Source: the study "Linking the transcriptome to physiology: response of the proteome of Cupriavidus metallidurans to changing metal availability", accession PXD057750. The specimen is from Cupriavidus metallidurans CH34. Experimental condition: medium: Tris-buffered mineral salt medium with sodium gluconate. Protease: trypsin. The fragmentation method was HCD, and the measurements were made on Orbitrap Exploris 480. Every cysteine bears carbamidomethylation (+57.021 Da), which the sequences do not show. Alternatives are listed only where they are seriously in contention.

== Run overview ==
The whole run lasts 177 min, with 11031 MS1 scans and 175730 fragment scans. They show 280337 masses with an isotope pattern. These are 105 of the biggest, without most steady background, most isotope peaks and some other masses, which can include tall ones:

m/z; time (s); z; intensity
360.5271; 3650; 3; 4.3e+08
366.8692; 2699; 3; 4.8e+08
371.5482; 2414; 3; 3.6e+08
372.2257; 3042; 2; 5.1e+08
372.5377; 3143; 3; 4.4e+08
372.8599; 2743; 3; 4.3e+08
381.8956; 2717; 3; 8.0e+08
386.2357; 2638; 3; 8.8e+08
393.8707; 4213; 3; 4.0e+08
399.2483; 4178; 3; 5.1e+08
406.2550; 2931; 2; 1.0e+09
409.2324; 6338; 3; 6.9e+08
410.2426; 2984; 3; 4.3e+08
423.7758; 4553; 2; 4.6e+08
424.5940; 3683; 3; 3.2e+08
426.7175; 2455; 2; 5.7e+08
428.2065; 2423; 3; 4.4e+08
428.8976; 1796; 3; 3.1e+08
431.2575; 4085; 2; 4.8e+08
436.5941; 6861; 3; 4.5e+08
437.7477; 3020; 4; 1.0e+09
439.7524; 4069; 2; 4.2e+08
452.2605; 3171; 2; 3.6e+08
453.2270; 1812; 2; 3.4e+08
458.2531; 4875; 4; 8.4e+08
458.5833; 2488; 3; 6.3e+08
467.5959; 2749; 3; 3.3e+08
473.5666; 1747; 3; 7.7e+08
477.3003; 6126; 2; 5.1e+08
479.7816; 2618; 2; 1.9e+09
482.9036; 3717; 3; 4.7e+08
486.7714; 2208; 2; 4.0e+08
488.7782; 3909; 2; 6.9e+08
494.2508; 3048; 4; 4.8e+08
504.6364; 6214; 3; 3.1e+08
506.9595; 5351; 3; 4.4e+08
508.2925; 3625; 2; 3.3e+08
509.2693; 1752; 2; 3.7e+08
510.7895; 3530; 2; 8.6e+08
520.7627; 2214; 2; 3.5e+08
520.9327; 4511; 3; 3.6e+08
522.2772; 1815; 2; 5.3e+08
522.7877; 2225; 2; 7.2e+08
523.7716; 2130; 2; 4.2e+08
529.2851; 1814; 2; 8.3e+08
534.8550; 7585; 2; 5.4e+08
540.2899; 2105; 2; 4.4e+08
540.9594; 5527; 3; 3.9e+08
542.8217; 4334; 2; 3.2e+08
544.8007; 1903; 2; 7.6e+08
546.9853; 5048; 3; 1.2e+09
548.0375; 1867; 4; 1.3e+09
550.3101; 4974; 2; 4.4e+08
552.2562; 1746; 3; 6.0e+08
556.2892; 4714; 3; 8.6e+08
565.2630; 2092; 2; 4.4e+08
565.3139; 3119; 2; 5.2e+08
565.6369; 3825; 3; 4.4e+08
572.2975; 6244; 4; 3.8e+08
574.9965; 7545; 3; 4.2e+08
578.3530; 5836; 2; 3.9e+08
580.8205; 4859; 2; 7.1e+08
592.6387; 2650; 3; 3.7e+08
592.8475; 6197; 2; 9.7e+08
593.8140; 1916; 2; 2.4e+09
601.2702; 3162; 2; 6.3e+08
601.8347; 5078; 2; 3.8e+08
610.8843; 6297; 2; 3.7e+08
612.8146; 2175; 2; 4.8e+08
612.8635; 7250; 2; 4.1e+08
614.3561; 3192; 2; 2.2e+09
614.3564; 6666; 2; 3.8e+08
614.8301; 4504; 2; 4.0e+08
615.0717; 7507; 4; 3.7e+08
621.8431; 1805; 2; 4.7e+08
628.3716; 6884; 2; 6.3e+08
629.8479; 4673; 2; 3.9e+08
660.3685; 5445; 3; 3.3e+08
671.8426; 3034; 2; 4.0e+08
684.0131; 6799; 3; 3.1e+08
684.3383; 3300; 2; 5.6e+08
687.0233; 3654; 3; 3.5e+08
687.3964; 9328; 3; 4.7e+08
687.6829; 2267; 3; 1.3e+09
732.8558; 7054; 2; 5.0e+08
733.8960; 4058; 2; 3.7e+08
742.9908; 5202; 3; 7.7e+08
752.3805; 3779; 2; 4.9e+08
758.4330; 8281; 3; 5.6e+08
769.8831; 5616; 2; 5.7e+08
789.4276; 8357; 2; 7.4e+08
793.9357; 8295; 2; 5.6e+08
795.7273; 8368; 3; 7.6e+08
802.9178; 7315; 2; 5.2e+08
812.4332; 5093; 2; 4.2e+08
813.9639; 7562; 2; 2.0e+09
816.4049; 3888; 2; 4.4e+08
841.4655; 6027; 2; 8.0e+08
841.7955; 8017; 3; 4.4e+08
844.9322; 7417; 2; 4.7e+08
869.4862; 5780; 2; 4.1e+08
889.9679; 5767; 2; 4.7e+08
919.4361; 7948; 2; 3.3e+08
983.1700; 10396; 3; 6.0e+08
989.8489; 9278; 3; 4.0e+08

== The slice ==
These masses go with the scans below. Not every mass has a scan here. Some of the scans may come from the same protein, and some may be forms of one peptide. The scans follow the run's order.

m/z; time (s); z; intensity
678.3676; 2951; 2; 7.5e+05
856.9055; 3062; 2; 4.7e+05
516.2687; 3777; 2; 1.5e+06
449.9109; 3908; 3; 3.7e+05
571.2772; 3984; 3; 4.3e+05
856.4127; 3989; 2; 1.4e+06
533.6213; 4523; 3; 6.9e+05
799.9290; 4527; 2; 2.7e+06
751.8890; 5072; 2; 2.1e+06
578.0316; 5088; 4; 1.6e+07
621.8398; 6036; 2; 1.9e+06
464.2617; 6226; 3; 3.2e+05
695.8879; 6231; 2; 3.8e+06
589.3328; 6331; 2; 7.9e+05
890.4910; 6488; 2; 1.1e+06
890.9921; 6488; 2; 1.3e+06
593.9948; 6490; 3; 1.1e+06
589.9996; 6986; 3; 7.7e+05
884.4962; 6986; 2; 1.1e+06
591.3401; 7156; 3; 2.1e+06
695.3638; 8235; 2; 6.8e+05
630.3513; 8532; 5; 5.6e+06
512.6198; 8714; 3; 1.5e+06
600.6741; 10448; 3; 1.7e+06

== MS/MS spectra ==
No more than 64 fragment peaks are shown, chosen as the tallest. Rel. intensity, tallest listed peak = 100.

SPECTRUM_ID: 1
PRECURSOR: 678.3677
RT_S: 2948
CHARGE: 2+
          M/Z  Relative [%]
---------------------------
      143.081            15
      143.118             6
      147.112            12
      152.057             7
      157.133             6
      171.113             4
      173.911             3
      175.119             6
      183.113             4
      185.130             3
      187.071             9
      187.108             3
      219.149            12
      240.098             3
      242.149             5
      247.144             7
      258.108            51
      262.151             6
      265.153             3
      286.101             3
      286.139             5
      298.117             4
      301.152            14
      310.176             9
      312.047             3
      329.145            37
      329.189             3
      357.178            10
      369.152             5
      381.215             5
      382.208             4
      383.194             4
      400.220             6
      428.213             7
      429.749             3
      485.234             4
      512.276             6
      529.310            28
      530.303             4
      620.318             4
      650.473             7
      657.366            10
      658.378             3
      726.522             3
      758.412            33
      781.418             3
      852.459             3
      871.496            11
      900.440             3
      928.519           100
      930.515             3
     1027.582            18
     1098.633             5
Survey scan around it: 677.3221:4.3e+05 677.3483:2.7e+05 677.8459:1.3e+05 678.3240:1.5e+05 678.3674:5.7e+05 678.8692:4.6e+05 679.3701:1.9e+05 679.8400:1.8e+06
Labelled peaks: 143.081: b2+ | 143.118: internal AV-CO | 171.113: internal AV | 175.119: y1+ | 187.071: internal AD | 187.108: internal VS | 240.098: b3-H2O+ | 258.108: b3+ | 262.151: y2+ | 286.139: internal DAV | 301.152: a4+ | 329.145: b4+ | 357.178: internal ADAV | 400.220: a5+ | 428.213: b5+ | 485.234: b6+ | 512.276: y5-NH3+ | 529.310: y5+ | 657.366: y6+ | 758.412: y7+ | 871.496: y8+ | 928.519: y9+ | 1027.582: y10+ | 1098.633: y11+
Peptide: AADAVGLTQPAVSR
P(correct): 99%

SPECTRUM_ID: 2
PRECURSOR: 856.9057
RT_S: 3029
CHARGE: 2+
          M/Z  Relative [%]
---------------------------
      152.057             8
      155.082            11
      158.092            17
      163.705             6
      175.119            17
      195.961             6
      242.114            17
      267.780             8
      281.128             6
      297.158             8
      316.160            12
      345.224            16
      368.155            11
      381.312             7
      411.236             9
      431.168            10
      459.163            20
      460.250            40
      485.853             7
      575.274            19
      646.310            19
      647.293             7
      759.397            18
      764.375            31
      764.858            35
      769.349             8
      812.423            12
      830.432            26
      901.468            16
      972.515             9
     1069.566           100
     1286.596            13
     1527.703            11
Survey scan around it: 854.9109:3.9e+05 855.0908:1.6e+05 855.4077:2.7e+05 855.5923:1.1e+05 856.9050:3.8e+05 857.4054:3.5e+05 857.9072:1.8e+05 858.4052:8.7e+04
Labelled peaks: 155.082: internal PG | 158.092: a2+ | 175.119: y1+ | 242.114: internal PGS | 345.224: y3+ | 459.163: internal PGSGC | 460.250: y4+ | 575.274: y5+ | 646.310: y6+ | 759.397: y7+ | 764.375: y16++ | 812.423: y8-H2O+ | 830.432: y8+ | 901.468: y9+ | 972.515: y10+ | 1069.566: y11+ | 1286.596: y13+ | 1527.703: y16+
Peptide: NAPGSGCPAAALAN(deam)DVAR
P(correct): 99%

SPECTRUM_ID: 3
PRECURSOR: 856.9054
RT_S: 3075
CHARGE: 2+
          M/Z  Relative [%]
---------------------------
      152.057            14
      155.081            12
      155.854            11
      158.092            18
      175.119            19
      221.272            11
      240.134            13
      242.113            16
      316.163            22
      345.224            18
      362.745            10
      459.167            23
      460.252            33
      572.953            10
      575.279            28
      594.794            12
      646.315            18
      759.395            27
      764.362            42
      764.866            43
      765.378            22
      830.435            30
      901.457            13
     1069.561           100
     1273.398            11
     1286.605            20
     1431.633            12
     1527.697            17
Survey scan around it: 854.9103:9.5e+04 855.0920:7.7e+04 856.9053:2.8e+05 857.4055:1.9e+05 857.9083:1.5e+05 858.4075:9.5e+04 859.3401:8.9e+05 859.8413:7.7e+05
The same precursor as scan 2. The peaks in common include scan 2's y6+, y7+, y8+, y9+, y11+, y13+, y16+ and y16++.
Labelled peaks: 155.081: internal PG | 158.092: a2+ | 175.119: y1+ | 240.134: internal PAA | 242.113: internal PGS | 345.224: y3+ | 459.167: internal PGSGC | 460.252: y4+ | 575.279: y5+ | 646.315: y6+ | 759.395: y7+ | 764.362: y16++ | 764.866: y16++ M+1 | 830.435: y8+ | 901.457: y9+ | 1069.561: y11+ | 1286.605: y13+ | 1527.697: y16+
Peptide: NAPGSGCPAAALAN(deam)DVAR
P(correct): 99%

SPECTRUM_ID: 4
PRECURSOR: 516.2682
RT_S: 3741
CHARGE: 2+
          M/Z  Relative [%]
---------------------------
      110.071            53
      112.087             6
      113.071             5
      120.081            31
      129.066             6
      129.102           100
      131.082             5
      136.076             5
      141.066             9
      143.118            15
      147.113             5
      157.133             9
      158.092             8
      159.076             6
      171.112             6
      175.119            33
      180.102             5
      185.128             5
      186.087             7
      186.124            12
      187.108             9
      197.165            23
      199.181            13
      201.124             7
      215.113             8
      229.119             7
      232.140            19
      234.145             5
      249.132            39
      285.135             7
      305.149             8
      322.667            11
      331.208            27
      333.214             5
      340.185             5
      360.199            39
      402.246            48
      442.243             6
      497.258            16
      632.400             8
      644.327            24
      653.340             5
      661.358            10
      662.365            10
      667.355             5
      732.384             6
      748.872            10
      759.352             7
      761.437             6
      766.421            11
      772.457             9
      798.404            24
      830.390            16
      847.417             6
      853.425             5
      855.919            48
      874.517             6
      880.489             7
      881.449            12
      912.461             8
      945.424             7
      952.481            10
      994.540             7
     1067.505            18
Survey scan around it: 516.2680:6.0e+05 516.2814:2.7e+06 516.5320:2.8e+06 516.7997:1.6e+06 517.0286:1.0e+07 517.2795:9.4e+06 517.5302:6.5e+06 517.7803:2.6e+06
Labelled peaks: 112.087: immonium R-NH3 | 158.092: y1-NH3+ | 159.076: a2+ | 175.119: y1+ | 322.667: y6-NH3++ | 644.327: y6-NH3+ | 661.358: y6+ | 732.384: y7+
Peptide: DALAAIACAR
P(correct): 40%

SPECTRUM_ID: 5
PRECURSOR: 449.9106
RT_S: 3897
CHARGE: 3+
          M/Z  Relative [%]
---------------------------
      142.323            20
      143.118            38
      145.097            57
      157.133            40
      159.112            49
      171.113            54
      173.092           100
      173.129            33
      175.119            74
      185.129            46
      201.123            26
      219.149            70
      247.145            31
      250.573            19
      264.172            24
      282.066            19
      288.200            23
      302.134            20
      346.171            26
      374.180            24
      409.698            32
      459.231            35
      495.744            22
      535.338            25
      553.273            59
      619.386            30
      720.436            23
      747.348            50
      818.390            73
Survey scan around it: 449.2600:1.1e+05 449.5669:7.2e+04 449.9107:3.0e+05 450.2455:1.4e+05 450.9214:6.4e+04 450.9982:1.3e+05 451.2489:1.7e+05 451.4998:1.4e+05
Labelled peaks: 175.119: y1+ | 219.149: a2+ | 247.145: b2+ | 374.180: y7++ | 409.698: y8++ | 459.231: y9++ | 553.273: y5+ | 747.348: y7+ | 818.390: y8+
Peptide: VFLAVAGHGSFSR
P(correct): 99%

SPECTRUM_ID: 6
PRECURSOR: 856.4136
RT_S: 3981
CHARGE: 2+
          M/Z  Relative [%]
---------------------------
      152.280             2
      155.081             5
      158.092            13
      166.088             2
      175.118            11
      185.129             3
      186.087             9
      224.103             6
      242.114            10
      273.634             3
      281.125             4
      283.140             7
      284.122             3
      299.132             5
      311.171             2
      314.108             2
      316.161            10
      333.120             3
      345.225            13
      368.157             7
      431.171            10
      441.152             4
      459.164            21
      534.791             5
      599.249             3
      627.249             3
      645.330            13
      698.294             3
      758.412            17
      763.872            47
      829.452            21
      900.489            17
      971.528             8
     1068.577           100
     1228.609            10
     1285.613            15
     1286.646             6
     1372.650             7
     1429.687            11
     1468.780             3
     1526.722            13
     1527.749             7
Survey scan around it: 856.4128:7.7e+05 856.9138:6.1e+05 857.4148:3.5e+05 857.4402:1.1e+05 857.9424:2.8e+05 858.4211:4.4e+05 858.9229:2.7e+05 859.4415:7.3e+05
Against scan 3, the neutral mass is about 0.98 Da lighter. Shared peaks include that scan's y1+ and y3+. Shifted by that mass: that scan's y6+ to 645.330, y7+ to 758.412, y8+ to 829.452, y9+ to 900.489, y11+ to 1068.577.
Labelled peaks: 155.081: internal PG | 158.092: a2+ | 175.118: y1+ | 185.129: internal AL | 186.087: b2+ | 224.103: internal PGS-H2O | 242.114: internal PGS | 283.140: b3+ | 299.132: internal PGSG | 311.171: internal PAAA | 345.225: y3+ | 459.164: internal PGSGC | 534.791: y11++ | 645.330: y6+ | 758.412: y7+ | 763.872: y16++ | 829.452: y8+ | 900.489: y9+ | 971.528: y10+ | 1068.577: y11+ | 1228.609: y12+ | 1372.650: y14+ | 1429.687: y15+ | 1526.722: y16+
Peptide: NAPGSGCPAAALANDVAR
P(correct): 99%

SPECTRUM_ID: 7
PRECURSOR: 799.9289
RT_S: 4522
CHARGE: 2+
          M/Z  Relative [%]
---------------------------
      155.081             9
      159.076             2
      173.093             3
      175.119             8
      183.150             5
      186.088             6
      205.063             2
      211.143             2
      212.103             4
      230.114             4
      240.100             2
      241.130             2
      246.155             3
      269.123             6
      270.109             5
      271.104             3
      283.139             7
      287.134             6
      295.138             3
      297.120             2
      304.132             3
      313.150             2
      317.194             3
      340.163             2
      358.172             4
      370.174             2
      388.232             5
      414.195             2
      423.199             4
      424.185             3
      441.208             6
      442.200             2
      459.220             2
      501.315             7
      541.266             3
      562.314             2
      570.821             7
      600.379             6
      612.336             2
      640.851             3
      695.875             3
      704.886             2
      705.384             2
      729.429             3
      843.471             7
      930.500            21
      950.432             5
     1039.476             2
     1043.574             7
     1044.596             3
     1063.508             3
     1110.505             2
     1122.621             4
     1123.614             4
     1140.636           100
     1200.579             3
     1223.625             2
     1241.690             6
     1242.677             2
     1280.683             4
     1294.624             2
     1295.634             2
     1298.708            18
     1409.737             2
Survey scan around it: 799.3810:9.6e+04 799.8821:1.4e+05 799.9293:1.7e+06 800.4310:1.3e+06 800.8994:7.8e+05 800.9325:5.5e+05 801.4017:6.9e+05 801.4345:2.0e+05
Labelled peaks: 155.081: b2-H2O+ | 159.076: internal GT | 173.093: b2+ | 175.119: y1+ | 183.150: internal PL-CO | 186.088: internal QG | 211.143: internal PL | 212.103: internal TQ-H2O | 230.114: internal TQ | 246.155: y2+ | 269.123: internal TQG-H2O | 283.139: b3-H2O+ | 287.134: internal TQG | 317.194: y3+ | 340.163: b4-H2O+ | 358.172: b4+ | 388.232: y4+ | 441.208: b5-H2O+ | 442.200: b5-NH3+ | 459.220: b5+ | 501.315: y5+ | 541.266: internal PLSNE | 562.314: y11-NH3++ | 570.821: y11++ | 600.379: y6+ | 612.336: y12-H2O++ | 640.851: y13-H2O++ | 704.886: y14-H2O++ | 705.384: y14-NH3++ | 729.429: y7+ | 843.471: y8+ | 930.500: y9+ | 1043.574: y10+ | 1122.621: y11-H2O+ | 1123.614: y11-NH3+ | 1140.636: y11+ | 1241.690: y12+ | 1280.683: y13-H2O+ | 1298.708: y13+ | 1409.737: y14-NH3+
Peptide: ATQGTPLSNEVLAAAR
P(correct): 99%
Apparently also in the isolation window: M(ox)GVALAYAEDVDTAR (2+, m/z 799.38): 205.063: b2+ | 304.132: b3+ | 1039.476: y9+ | 1110.505: y10+ | 1294.624: y12+

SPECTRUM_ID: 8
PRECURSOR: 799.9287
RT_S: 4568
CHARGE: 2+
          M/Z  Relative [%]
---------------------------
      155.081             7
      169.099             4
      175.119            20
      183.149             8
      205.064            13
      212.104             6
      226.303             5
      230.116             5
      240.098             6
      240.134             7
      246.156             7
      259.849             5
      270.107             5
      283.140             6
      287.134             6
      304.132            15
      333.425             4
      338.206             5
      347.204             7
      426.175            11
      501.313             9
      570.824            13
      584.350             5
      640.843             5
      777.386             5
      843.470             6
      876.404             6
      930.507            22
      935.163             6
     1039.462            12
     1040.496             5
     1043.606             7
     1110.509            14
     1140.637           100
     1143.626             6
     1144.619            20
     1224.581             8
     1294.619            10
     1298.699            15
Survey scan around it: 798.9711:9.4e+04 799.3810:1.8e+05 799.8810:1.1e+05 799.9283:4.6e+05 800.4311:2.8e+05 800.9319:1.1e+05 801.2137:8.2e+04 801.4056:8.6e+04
The same precursor as scan 7. The peaks in common include that scan's y1+, y2+, y5+, y8+, y9+, y11+, y11++ and y13+.
Labelled peaks: 155.081: b2-H2O+ | 175.119: y1+ | 212.104: internal TQ-H2O | 230.116: internal TQ | 246.156: y2+ | 283.140: b3-H2O+ | 287.134: internal TQG | 501.313: y5+ | 570.824: y11++ | 640.843: y13-H2O++ | 843.470: y8+ | 930.507: y9+ | 1140.637: y11+ | 1298.699: y13+
Peptide: ATQGTPLSNEVLAAAR
P(correct): 90%

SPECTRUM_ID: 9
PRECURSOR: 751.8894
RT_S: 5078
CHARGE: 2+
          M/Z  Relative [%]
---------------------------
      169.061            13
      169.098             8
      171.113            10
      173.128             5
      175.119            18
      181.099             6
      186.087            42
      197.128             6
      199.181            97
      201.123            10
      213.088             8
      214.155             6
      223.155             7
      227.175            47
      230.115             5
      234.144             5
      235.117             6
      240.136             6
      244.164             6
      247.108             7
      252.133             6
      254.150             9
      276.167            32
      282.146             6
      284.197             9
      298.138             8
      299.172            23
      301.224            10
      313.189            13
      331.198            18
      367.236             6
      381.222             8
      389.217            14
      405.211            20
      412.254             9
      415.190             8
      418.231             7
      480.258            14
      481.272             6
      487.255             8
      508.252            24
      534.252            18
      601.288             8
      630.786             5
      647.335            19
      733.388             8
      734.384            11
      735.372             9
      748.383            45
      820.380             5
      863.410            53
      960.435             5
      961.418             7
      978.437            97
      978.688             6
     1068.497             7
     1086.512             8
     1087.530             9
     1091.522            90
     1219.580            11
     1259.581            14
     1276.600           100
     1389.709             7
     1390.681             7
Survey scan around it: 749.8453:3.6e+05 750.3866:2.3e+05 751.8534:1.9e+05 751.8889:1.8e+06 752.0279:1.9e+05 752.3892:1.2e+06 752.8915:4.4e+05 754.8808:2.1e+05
Labelled peaks: 171.113: internal LG | 175.119: y1+ | 186.087: internal GQ | 199.181: a2+ | 227.175: b2+ | 276.167: y2+ | 284.197: b3+ | 299.172: internal LGQ | 405.211: y3+ | 412.254: b4+ | 534.252: y4+ | 601.288: y10-H2O++ | 647.335: y5+ | 748.383: y6+ | 863.410: y7+ | 960.435: y8-H2O+ | 961.418: y8-NH3+ | 978.437: y8+ | 1091.522: y9+ | 1219.580: y10+ | 1259.581: y11-NH3+ | 1276.600: y11+
Peptide: LLGQLDDTLEETR
P(correct): 99%

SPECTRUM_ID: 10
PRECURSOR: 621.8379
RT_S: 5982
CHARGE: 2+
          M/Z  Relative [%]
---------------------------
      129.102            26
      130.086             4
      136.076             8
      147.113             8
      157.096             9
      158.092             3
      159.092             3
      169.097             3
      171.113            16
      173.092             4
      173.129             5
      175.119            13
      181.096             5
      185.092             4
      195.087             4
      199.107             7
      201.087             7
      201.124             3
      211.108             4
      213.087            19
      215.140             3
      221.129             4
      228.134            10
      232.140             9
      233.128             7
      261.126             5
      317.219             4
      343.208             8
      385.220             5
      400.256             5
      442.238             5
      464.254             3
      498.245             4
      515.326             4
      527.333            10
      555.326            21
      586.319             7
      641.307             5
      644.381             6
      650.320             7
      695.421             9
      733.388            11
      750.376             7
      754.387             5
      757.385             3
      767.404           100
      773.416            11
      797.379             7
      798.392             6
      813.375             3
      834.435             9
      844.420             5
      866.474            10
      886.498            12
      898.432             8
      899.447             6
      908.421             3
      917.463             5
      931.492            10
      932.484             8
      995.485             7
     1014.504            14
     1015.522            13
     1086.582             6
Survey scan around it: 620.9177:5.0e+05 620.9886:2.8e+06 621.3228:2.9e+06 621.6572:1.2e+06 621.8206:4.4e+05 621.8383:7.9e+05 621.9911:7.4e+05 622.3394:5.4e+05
Labelled peaks: 129.102: a2+ | 157.096: b2+ | 158.092: y1-NH3+ | 175.119: y1+ | 228.134: b3+ | 515.326: y5+ | 644.381: y6+ | 773.416: y7+ | 886.498: y8+ | 1015.522: y9+ | 1086.582: y10+
Peptide: GVAELEEALGVR
P(correct): 99%

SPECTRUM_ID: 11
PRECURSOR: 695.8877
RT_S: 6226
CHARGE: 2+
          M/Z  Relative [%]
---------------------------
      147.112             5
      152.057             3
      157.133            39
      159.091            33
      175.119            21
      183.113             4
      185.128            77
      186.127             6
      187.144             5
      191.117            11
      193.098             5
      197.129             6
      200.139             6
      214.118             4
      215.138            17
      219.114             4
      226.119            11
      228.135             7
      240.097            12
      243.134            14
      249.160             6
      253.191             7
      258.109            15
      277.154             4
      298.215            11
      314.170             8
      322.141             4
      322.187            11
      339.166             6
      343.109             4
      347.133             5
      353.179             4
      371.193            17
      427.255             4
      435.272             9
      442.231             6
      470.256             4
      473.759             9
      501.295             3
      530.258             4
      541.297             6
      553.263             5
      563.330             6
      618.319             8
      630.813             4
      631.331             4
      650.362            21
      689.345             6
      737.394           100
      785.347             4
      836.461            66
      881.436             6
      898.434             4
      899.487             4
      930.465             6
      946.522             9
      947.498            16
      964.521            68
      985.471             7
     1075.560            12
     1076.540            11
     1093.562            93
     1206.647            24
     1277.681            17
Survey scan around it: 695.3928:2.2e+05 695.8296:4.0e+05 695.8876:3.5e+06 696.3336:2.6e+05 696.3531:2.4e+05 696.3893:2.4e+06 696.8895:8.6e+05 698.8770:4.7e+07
Labelled peaks: 157.133: a2+ | 175.119: y1+ | 185.128: b2+ | 200.139: internal QV-CO | 215.138: internal IE-CO | 228.135: internal QV | 240.097: internal EQ-H2O | 243.134: internal IE | 258.109: internal EQ | 298.215: b3+ | 314.170: internal AIE | 322.187: y2+ | 353.179: internal IEQ-H2O | 371.193: internal IEQ | 427.255: b4+ | 435.272: y3+ | 442.231: internal AIEQ | 473.759: y8-H2O++ | 563.330: y4+ | 650.362: y5+ | 737.394: y6+ | 836.461: y7+ | 947.498: y8-NH3+ | 964.521: y8+ | 1075.560: y9-H2O+ | 1076.540: y9-NH3+ | 1093.562: y9+ | 1206.647: y10+ | 1277.681: y11+
Peptide: IAIEQVSSQLFR
P(correct): 99%

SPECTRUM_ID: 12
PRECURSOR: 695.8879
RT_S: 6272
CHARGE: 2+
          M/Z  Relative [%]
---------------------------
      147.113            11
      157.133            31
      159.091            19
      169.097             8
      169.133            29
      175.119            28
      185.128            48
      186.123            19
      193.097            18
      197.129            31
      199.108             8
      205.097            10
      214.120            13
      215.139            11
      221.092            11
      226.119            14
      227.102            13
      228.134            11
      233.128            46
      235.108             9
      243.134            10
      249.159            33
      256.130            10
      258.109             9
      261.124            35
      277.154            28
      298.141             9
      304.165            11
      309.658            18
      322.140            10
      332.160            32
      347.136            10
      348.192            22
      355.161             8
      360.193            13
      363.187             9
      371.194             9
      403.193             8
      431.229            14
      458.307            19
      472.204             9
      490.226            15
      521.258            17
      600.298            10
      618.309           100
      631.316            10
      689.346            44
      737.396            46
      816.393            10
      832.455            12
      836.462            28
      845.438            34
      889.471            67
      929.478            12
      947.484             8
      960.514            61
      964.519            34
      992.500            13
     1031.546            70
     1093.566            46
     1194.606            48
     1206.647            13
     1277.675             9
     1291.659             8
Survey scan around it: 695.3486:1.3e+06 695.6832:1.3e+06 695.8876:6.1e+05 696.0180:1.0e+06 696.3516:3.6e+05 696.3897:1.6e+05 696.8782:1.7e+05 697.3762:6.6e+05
Same precursor as scan 11. The peaks in common include scan 11's b2+, y1+, y6+, y7+, y8+, y9+, y10+ and y11+.
Labelled peaks: 157.133: a2+ | 175.119: y1+ | 185.128: b2+ | 360.193: y6-H2O++ | 371.194: internal IEQ | 737.396: y6+ | 836.462: y7+ | 947.484: y8-NH3+ | 964.519: y8+ | 1093.566: y9+ | 1206.647: y10+ | 1277.675: y11+
Peptide: IAIEQVSSQLFR
P(correct): 99%
Apparently also in the isolation window: LYAINPEAGYFGVAPGTSEK (3+, m/z 695.35): 147.113: y1+ | 277.154: b2+ | 348.192: b3+ | 363.187: y3+ | 521.258: y5+ | 618.309: y6+ | 689.346: y7+ | 845.438: y9+ | 929.478: b9+ | 992.500: y10+

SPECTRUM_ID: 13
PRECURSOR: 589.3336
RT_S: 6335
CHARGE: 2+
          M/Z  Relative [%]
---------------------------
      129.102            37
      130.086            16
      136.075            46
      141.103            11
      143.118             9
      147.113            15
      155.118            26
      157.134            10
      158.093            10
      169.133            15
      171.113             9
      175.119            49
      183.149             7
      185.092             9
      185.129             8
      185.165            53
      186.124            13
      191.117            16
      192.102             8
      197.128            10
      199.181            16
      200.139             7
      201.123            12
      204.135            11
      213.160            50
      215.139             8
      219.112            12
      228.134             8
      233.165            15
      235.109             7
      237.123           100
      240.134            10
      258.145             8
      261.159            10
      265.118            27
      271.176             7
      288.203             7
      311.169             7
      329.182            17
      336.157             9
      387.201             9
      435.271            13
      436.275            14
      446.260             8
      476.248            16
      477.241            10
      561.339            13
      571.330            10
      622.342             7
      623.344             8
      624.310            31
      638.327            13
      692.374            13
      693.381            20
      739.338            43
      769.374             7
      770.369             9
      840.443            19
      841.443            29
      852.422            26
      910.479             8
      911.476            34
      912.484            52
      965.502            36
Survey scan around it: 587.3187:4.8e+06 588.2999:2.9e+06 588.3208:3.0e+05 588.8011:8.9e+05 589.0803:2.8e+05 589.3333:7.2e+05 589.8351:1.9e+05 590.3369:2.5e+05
Labelled peaks: 158.093: y1-NH3+ | 175.119: y1+ | 185.165: a2+ | 213.160: b2+ | 477.241: y5+ | 624.310: y6+ | 739.338: y7+ | 852.422: y8+ | 965.502: y9+
Peptide: LVLLDFASGSR
P(correct): 99%

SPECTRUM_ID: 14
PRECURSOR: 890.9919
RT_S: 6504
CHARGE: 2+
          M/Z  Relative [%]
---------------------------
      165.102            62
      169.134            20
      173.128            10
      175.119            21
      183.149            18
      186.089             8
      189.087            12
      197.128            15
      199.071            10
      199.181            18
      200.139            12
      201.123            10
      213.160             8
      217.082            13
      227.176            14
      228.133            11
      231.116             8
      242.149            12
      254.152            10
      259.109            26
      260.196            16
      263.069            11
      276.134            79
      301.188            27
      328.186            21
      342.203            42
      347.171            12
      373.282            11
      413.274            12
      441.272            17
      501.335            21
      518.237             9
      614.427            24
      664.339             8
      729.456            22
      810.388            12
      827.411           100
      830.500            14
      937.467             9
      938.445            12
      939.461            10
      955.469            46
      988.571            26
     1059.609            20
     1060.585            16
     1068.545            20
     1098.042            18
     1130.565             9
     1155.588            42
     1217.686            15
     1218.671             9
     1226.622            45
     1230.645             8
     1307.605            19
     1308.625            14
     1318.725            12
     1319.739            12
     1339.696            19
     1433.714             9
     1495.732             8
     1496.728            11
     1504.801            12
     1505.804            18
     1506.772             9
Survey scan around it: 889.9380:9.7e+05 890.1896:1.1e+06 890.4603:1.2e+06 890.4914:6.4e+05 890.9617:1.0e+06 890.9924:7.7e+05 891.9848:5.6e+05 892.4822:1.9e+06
Labelled peaks: 175.119: y1+ | 199.181: a2+ | 227.176: b2+ | 328.186: internal LDV | 342.203: b3+ | 413.274: a4+ | 441.272: b4+ | 810.388: y9-NH3+ | 827.411: y9+ | 938.445: y10-NH3+ | 955.469: y10+ | 1068.545: y11+ | 1155.588: y12+ | 1226.622: y13+ | 1339.696: y14+
Peptide: LLDVLASIQPGGNAAANR with an M+1 precursor
P(correct): 99%

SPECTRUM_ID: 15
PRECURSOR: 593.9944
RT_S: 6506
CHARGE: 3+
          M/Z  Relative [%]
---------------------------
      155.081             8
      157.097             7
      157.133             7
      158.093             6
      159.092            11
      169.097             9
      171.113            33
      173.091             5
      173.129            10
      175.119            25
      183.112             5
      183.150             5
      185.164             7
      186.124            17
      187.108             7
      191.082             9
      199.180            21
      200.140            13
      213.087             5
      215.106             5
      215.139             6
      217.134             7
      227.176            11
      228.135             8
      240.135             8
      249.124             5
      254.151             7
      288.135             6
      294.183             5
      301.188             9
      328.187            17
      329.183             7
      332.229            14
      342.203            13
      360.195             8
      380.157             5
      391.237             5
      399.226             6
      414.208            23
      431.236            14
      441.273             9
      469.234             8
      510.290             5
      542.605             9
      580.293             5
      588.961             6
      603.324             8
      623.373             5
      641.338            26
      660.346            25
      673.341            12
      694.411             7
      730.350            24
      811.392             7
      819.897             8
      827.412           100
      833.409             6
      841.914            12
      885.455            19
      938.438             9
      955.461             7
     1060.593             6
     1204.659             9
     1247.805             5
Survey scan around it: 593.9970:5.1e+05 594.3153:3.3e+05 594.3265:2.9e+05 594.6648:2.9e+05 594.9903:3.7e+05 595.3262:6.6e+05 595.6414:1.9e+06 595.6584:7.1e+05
Labelled peaks: 158.093: y1-NH3+ | 175.119: y1+ | 199.180: a2+ | 227.176: b2+ | 328.187: internal LDV | 329.183: internal SIQ | 342.203: b3+ | 360.195: y3+ | 399.226: internal DVLA | 414.208: y9++ | 431.236: y4+ | 441.273: b4+ | 673.341: y7+ | 694.411: b7-H2O+ | 730.350: y8+ | 827.412: y9+ | 938.438: y10-NH3+ | 955.461: y10+
Peptide: LLDVLASIQPGGNAAANR
P(correct): 99%

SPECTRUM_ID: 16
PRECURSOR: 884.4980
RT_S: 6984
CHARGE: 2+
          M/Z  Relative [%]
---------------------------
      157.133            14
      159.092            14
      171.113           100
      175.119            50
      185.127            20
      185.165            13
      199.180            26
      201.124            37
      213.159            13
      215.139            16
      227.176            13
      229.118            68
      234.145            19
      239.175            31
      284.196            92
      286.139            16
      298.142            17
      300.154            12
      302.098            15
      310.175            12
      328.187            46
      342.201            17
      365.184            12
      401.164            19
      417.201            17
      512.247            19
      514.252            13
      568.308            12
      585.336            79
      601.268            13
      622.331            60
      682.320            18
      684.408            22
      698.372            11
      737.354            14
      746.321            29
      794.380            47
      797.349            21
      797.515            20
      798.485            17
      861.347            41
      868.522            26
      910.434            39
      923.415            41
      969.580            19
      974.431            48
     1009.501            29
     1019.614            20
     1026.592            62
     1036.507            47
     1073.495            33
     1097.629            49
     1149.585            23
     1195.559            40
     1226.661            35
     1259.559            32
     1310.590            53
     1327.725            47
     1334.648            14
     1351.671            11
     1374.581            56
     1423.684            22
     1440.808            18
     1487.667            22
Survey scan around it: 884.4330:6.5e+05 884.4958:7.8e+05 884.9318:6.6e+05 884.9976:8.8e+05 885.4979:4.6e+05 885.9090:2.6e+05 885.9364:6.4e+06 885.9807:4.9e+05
Labelled peaks: 175.119: y1+ | 201.124: a2+ | 229.118: b2+ | 284.196: internal ALV | 310.175: b3-H2O+ | 328.187: b3+ | 568.308: y5-NH3+ | 585.336: y5+ | 684.408: y6+ | 868.522: y8+ | 969.580: y9+ | 1026.592: y10+ | 1097.629: y11+ | 1226.661: y12+ | 1327.725: y13+ | 1440.808: y14+
Peptide: EVVLTEAGTALVPALER
P(correct): 99%

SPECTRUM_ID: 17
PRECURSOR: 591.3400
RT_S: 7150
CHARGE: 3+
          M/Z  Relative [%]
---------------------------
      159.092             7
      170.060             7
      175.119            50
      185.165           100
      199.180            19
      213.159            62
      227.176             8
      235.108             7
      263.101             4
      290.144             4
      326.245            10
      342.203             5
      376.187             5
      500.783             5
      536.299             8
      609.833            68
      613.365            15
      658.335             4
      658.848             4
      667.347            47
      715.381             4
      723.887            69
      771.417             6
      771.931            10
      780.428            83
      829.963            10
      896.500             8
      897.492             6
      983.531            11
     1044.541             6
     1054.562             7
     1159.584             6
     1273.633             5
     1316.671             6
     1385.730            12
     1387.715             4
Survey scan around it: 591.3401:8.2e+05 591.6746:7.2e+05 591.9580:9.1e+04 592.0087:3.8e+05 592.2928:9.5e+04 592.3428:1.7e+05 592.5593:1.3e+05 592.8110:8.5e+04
Labelled peaks: 175.119: y1+ | 185.165: a2+ | 199.180: internal LL-CO | 213.159: b2+ | 227.176: internal LL | 235.108: internal DF-CO | 263.101: internal DF | 290.144: y2+ | 326.245: b3+ | 342.203: internal LLD | 376.187: internal LDF | 500.783: y9++ | 536.299: y10++ | 609.833: y11++ | 613.365: y5+ | 658.335: y12-H2O++ | 667.347: y12++ | 715.381: y13-NH3++ | 723.887: y13++ | 771.417: y14-H2O++ | 780.428: y14++ | 829.963: y15++ | 896.500: y8-NH3+ | 983.531: y9-NH3+ | 1054.562: y10-NH3+
Peptide: LVLLDFASGSRPLIDR
P(correct): 99%

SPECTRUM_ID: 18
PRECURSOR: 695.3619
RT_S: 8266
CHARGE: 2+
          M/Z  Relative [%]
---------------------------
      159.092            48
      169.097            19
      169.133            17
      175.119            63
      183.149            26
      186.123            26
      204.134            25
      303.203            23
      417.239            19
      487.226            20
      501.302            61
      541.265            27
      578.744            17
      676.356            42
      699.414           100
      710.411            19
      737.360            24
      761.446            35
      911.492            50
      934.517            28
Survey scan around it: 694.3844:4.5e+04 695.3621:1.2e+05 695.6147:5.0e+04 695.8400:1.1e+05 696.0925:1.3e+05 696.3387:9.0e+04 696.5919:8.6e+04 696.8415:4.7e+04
Labelled peaks: nothing assigned
Peptide: not identified

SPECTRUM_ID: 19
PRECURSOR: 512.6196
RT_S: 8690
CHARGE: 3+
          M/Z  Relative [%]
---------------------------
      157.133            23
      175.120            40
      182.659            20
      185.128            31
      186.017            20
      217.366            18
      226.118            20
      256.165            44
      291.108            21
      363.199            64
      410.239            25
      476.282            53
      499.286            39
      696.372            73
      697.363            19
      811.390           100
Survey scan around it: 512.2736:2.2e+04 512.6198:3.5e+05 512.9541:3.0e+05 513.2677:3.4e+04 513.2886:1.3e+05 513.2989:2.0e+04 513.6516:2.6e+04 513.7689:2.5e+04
Labelled peaks: 157.133: internal AL-CO | 175.120: y1+ | 185.128: internal AL | 226.118: b3-H2O+ | 256.165: internal ALA | 363.199: y3+ | 410.239: b5-H2O+ | 476.282: y4+ | 499.286: b6+ | 696.372: y6+ | 811.390: y7+
Peptide: ATALAALIDGYLSTR
P(correct): 90%

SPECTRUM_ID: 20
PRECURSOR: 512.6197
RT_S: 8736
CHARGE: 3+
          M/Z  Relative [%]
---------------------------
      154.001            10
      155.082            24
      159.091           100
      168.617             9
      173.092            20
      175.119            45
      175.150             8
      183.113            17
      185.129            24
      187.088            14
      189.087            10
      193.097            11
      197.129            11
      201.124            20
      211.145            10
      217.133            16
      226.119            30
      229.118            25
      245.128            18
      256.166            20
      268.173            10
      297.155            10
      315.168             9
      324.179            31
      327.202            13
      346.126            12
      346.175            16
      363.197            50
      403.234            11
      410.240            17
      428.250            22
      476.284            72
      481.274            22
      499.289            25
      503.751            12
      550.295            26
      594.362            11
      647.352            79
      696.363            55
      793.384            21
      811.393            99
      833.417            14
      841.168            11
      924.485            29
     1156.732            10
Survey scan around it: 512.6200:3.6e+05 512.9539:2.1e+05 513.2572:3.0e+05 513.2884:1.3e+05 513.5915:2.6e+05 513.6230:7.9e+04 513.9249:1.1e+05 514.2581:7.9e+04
Same precursor as scan 19. The peaks in common include that scan's b6+, y1+, y3+, y4+, y6+ and y7+.
Labelled peaks: 155.082: b2-H2O+ | 173.092: b2+ | 175.119: y1+ | 183.113: internal LS-H2O | 185.129: internal AL | 189.087: internal ST | 201.124: internal LS | 226.119: b3-H2O+ | 229.118: internal ID | 256.166: internal ALA | 327.202: internal ALAA | 346.175: y3-NH3+ | 363.197: y3+ | 410.240: b5-H2O+ | 428.250: b5+ | 476.284: y4+ | 481.274: b6-H2O+ | 499.289: b6+ | 594.362: b7-H2O+ | 696.363: y6+ | 793.384: y7-H2O+ | 811.393: y7+ | 924.485: y8+
Peptide: ATALAALIDGYLSTR
P(correct): 98%

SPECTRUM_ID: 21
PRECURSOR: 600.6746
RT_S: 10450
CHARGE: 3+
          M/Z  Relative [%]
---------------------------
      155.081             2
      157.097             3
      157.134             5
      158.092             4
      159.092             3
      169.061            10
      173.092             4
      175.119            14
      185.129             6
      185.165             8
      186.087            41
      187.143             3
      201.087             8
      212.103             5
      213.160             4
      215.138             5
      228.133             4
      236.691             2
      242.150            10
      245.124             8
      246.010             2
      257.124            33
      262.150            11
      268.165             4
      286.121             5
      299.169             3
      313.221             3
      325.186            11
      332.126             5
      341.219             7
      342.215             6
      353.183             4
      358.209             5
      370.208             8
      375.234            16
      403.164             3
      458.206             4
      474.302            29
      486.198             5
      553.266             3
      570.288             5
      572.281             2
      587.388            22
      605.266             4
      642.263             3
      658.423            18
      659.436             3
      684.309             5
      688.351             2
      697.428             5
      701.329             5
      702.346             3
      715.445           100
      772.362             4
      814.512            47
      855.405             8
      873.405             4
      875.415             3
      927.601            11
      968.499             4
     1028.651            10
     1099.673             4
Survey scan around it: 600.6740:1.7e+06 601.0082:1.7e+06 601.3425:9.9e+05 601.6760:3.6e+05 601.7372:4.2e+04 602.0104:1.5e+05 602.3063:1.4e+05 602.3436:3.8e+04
Labelled peaks: 155.081: internal AT-H2O | 157.097: internal VG | 157.134: internal AI-CO | 158.092: a2+ | 169.061: b2-NH3+ | 173.092: internal AT | 175.119: y1+ | 185.129: internal AI | 185.165: internal LV-CO | 186.087: b2+ | 187.143: internal TL-CO | 201.087: internal AE | 213.160: internal LV | 215.138: internal TL | 228.133: internal VGA | 242.150: internal GAL | 245.124: y2-NH3+ | 257.124: b3+ | 262.150: y2+ | 299.169: internal NAI | 332.126: internal AEM | 341.219: internal LVGA | 342.215: a4+ | 353.183: b4-NH3+ | 358.209: y3-NH3+ | 370.208: b4+ | 375.234: y3+ | 403.164: internal AEMA | 474.302: y4+ | 553.266: b6-NH3+ | 570.288: b6+ | 587.388: y5+ | 658.423: y6+ | 697.428: y7-H2O+ | 701.329: b7+ | 715.445: y7+ | 772.362: b8+ | 814.512: y8+ | 855.405: b9-H2O+ | 873.405: b9+ | 927.601: y9+ | 1028.651: y10+ | 1099.673: y11+
Peptide: ANAIAEMATLVGALVLSR
P(correct): 99%

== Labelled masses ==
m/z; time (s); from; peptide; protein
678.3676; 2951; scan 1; AADAVGLTQPAVSR; DNA-binding transcriptional regulator (LysR-family) (Q1LR12)
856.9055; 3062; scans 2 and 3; NAPGSGCPAAALAN(deam)DVAR; Transcriptional regulator, TetR-family (Q1LH96)
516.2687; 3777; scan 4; DALAAIACAR (only a guess); Transcriptional regulator, TetR-family (Q1LH96), if the peptide is right
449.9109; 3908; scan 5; VFLAVAGHGSFSR; DNA-binding transcriptional regulator (LysR-family) (Q1LR12)
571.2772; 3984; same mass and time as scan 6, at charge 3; NAPGSGCPAAALANDVAR; Transcriptional regulator, TetR-family (Q1LH96)
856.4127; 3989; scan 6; NAPGSGCPAAALANDVAR; Transcriptional regulator, TetR-family (Q1LH96)
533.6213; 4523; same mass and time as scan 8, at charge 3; ATQGTPLSNEVLAAAR; Transcriptional regulator, TetR-family (Q1LH96)
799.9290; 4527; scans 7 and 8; ATQGTPLSNEVLAAAR; Transcriptional regulator, TetR-family (Q1LH96)
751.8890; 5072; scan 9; LLGQLDDTLEETR; DNA-binding transcriptional regulator (LysR-family) (Q1LR12)
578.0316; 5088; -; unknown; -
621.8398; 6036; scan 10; GVAELEEALGVR; DNA-binding transcriptional regulator (LysR-family) (Q1LR12)
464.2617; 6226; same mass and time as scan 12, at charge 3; IAIEQVSSQLFR; Transcriptional regulator, TetR-family (Q1LH96)
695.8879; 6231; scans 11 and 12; IAIEQVSSQLFR; Transcriptional regulator, TetR-family (Q1LH96)
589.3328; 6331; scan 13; LVLLDFASGSR; DNA-binding transcriptional regulator (LysR-family) (Q1LR12)
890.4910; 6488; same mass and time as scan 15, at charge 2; LLDVLASIQPGGNAAANR; Transcriptional regulator, TetR-family (Q1LH96)
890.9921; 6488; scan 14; LLDVLASIQPGGNAAANR with an M+1 precursor; Transcriptional regulator, TetR-family (Q1LH96)
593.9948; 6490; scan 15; LLDVLASIQPGGNAAANR; Transcriptional regulator, TetR-family (Q1LH96)
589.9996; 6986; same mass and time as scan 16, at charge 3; EVVLTEAGTALVPALER; DNA-binding transcriptional regulator (LysR-family) (Q1LR12)
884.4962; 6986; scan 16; EVVLTEAGTALVPALER; DNA-binding transcriptional regulator (LysR-family) (Q1LR12)
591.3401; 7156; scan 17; LVLLDFASGSRPLIDR; DNA-binding transcriptional regulator (LysR-family) (Q1LR12)
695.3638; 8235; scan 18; unknown; -
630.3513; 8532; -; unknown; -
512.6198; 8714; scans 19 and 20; ATALAALIDGYLSTR; Transcriptional regulator, TetR-family (Q1LH96)
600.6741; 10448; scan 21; ANAIAEMATLVGALVLSR; Transcriptional regulator, TetR-family (Q1LH96)

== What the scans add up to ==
- Scans 1, 5, 9, 10, 13, 16 and 17: 7 peptides of DNA-binding transcriptional regulator (LysR-family) (Rmet_0528, Q1LR12). These scans cover residues 10-48, 56-85 and 193-208 of its 301 residues.
- Scans 2, 3, 6, 7, 8, 11, 12, 14, 15, 19, 20 and 21: 6 peptides of Transcriptional regulator, TetR-family (Rmet_3608, Q1LH96). These scans cover residues 14-25, 85-99, 102-119 and 137-188 of its 198 residues. Scan 4 may belong here too.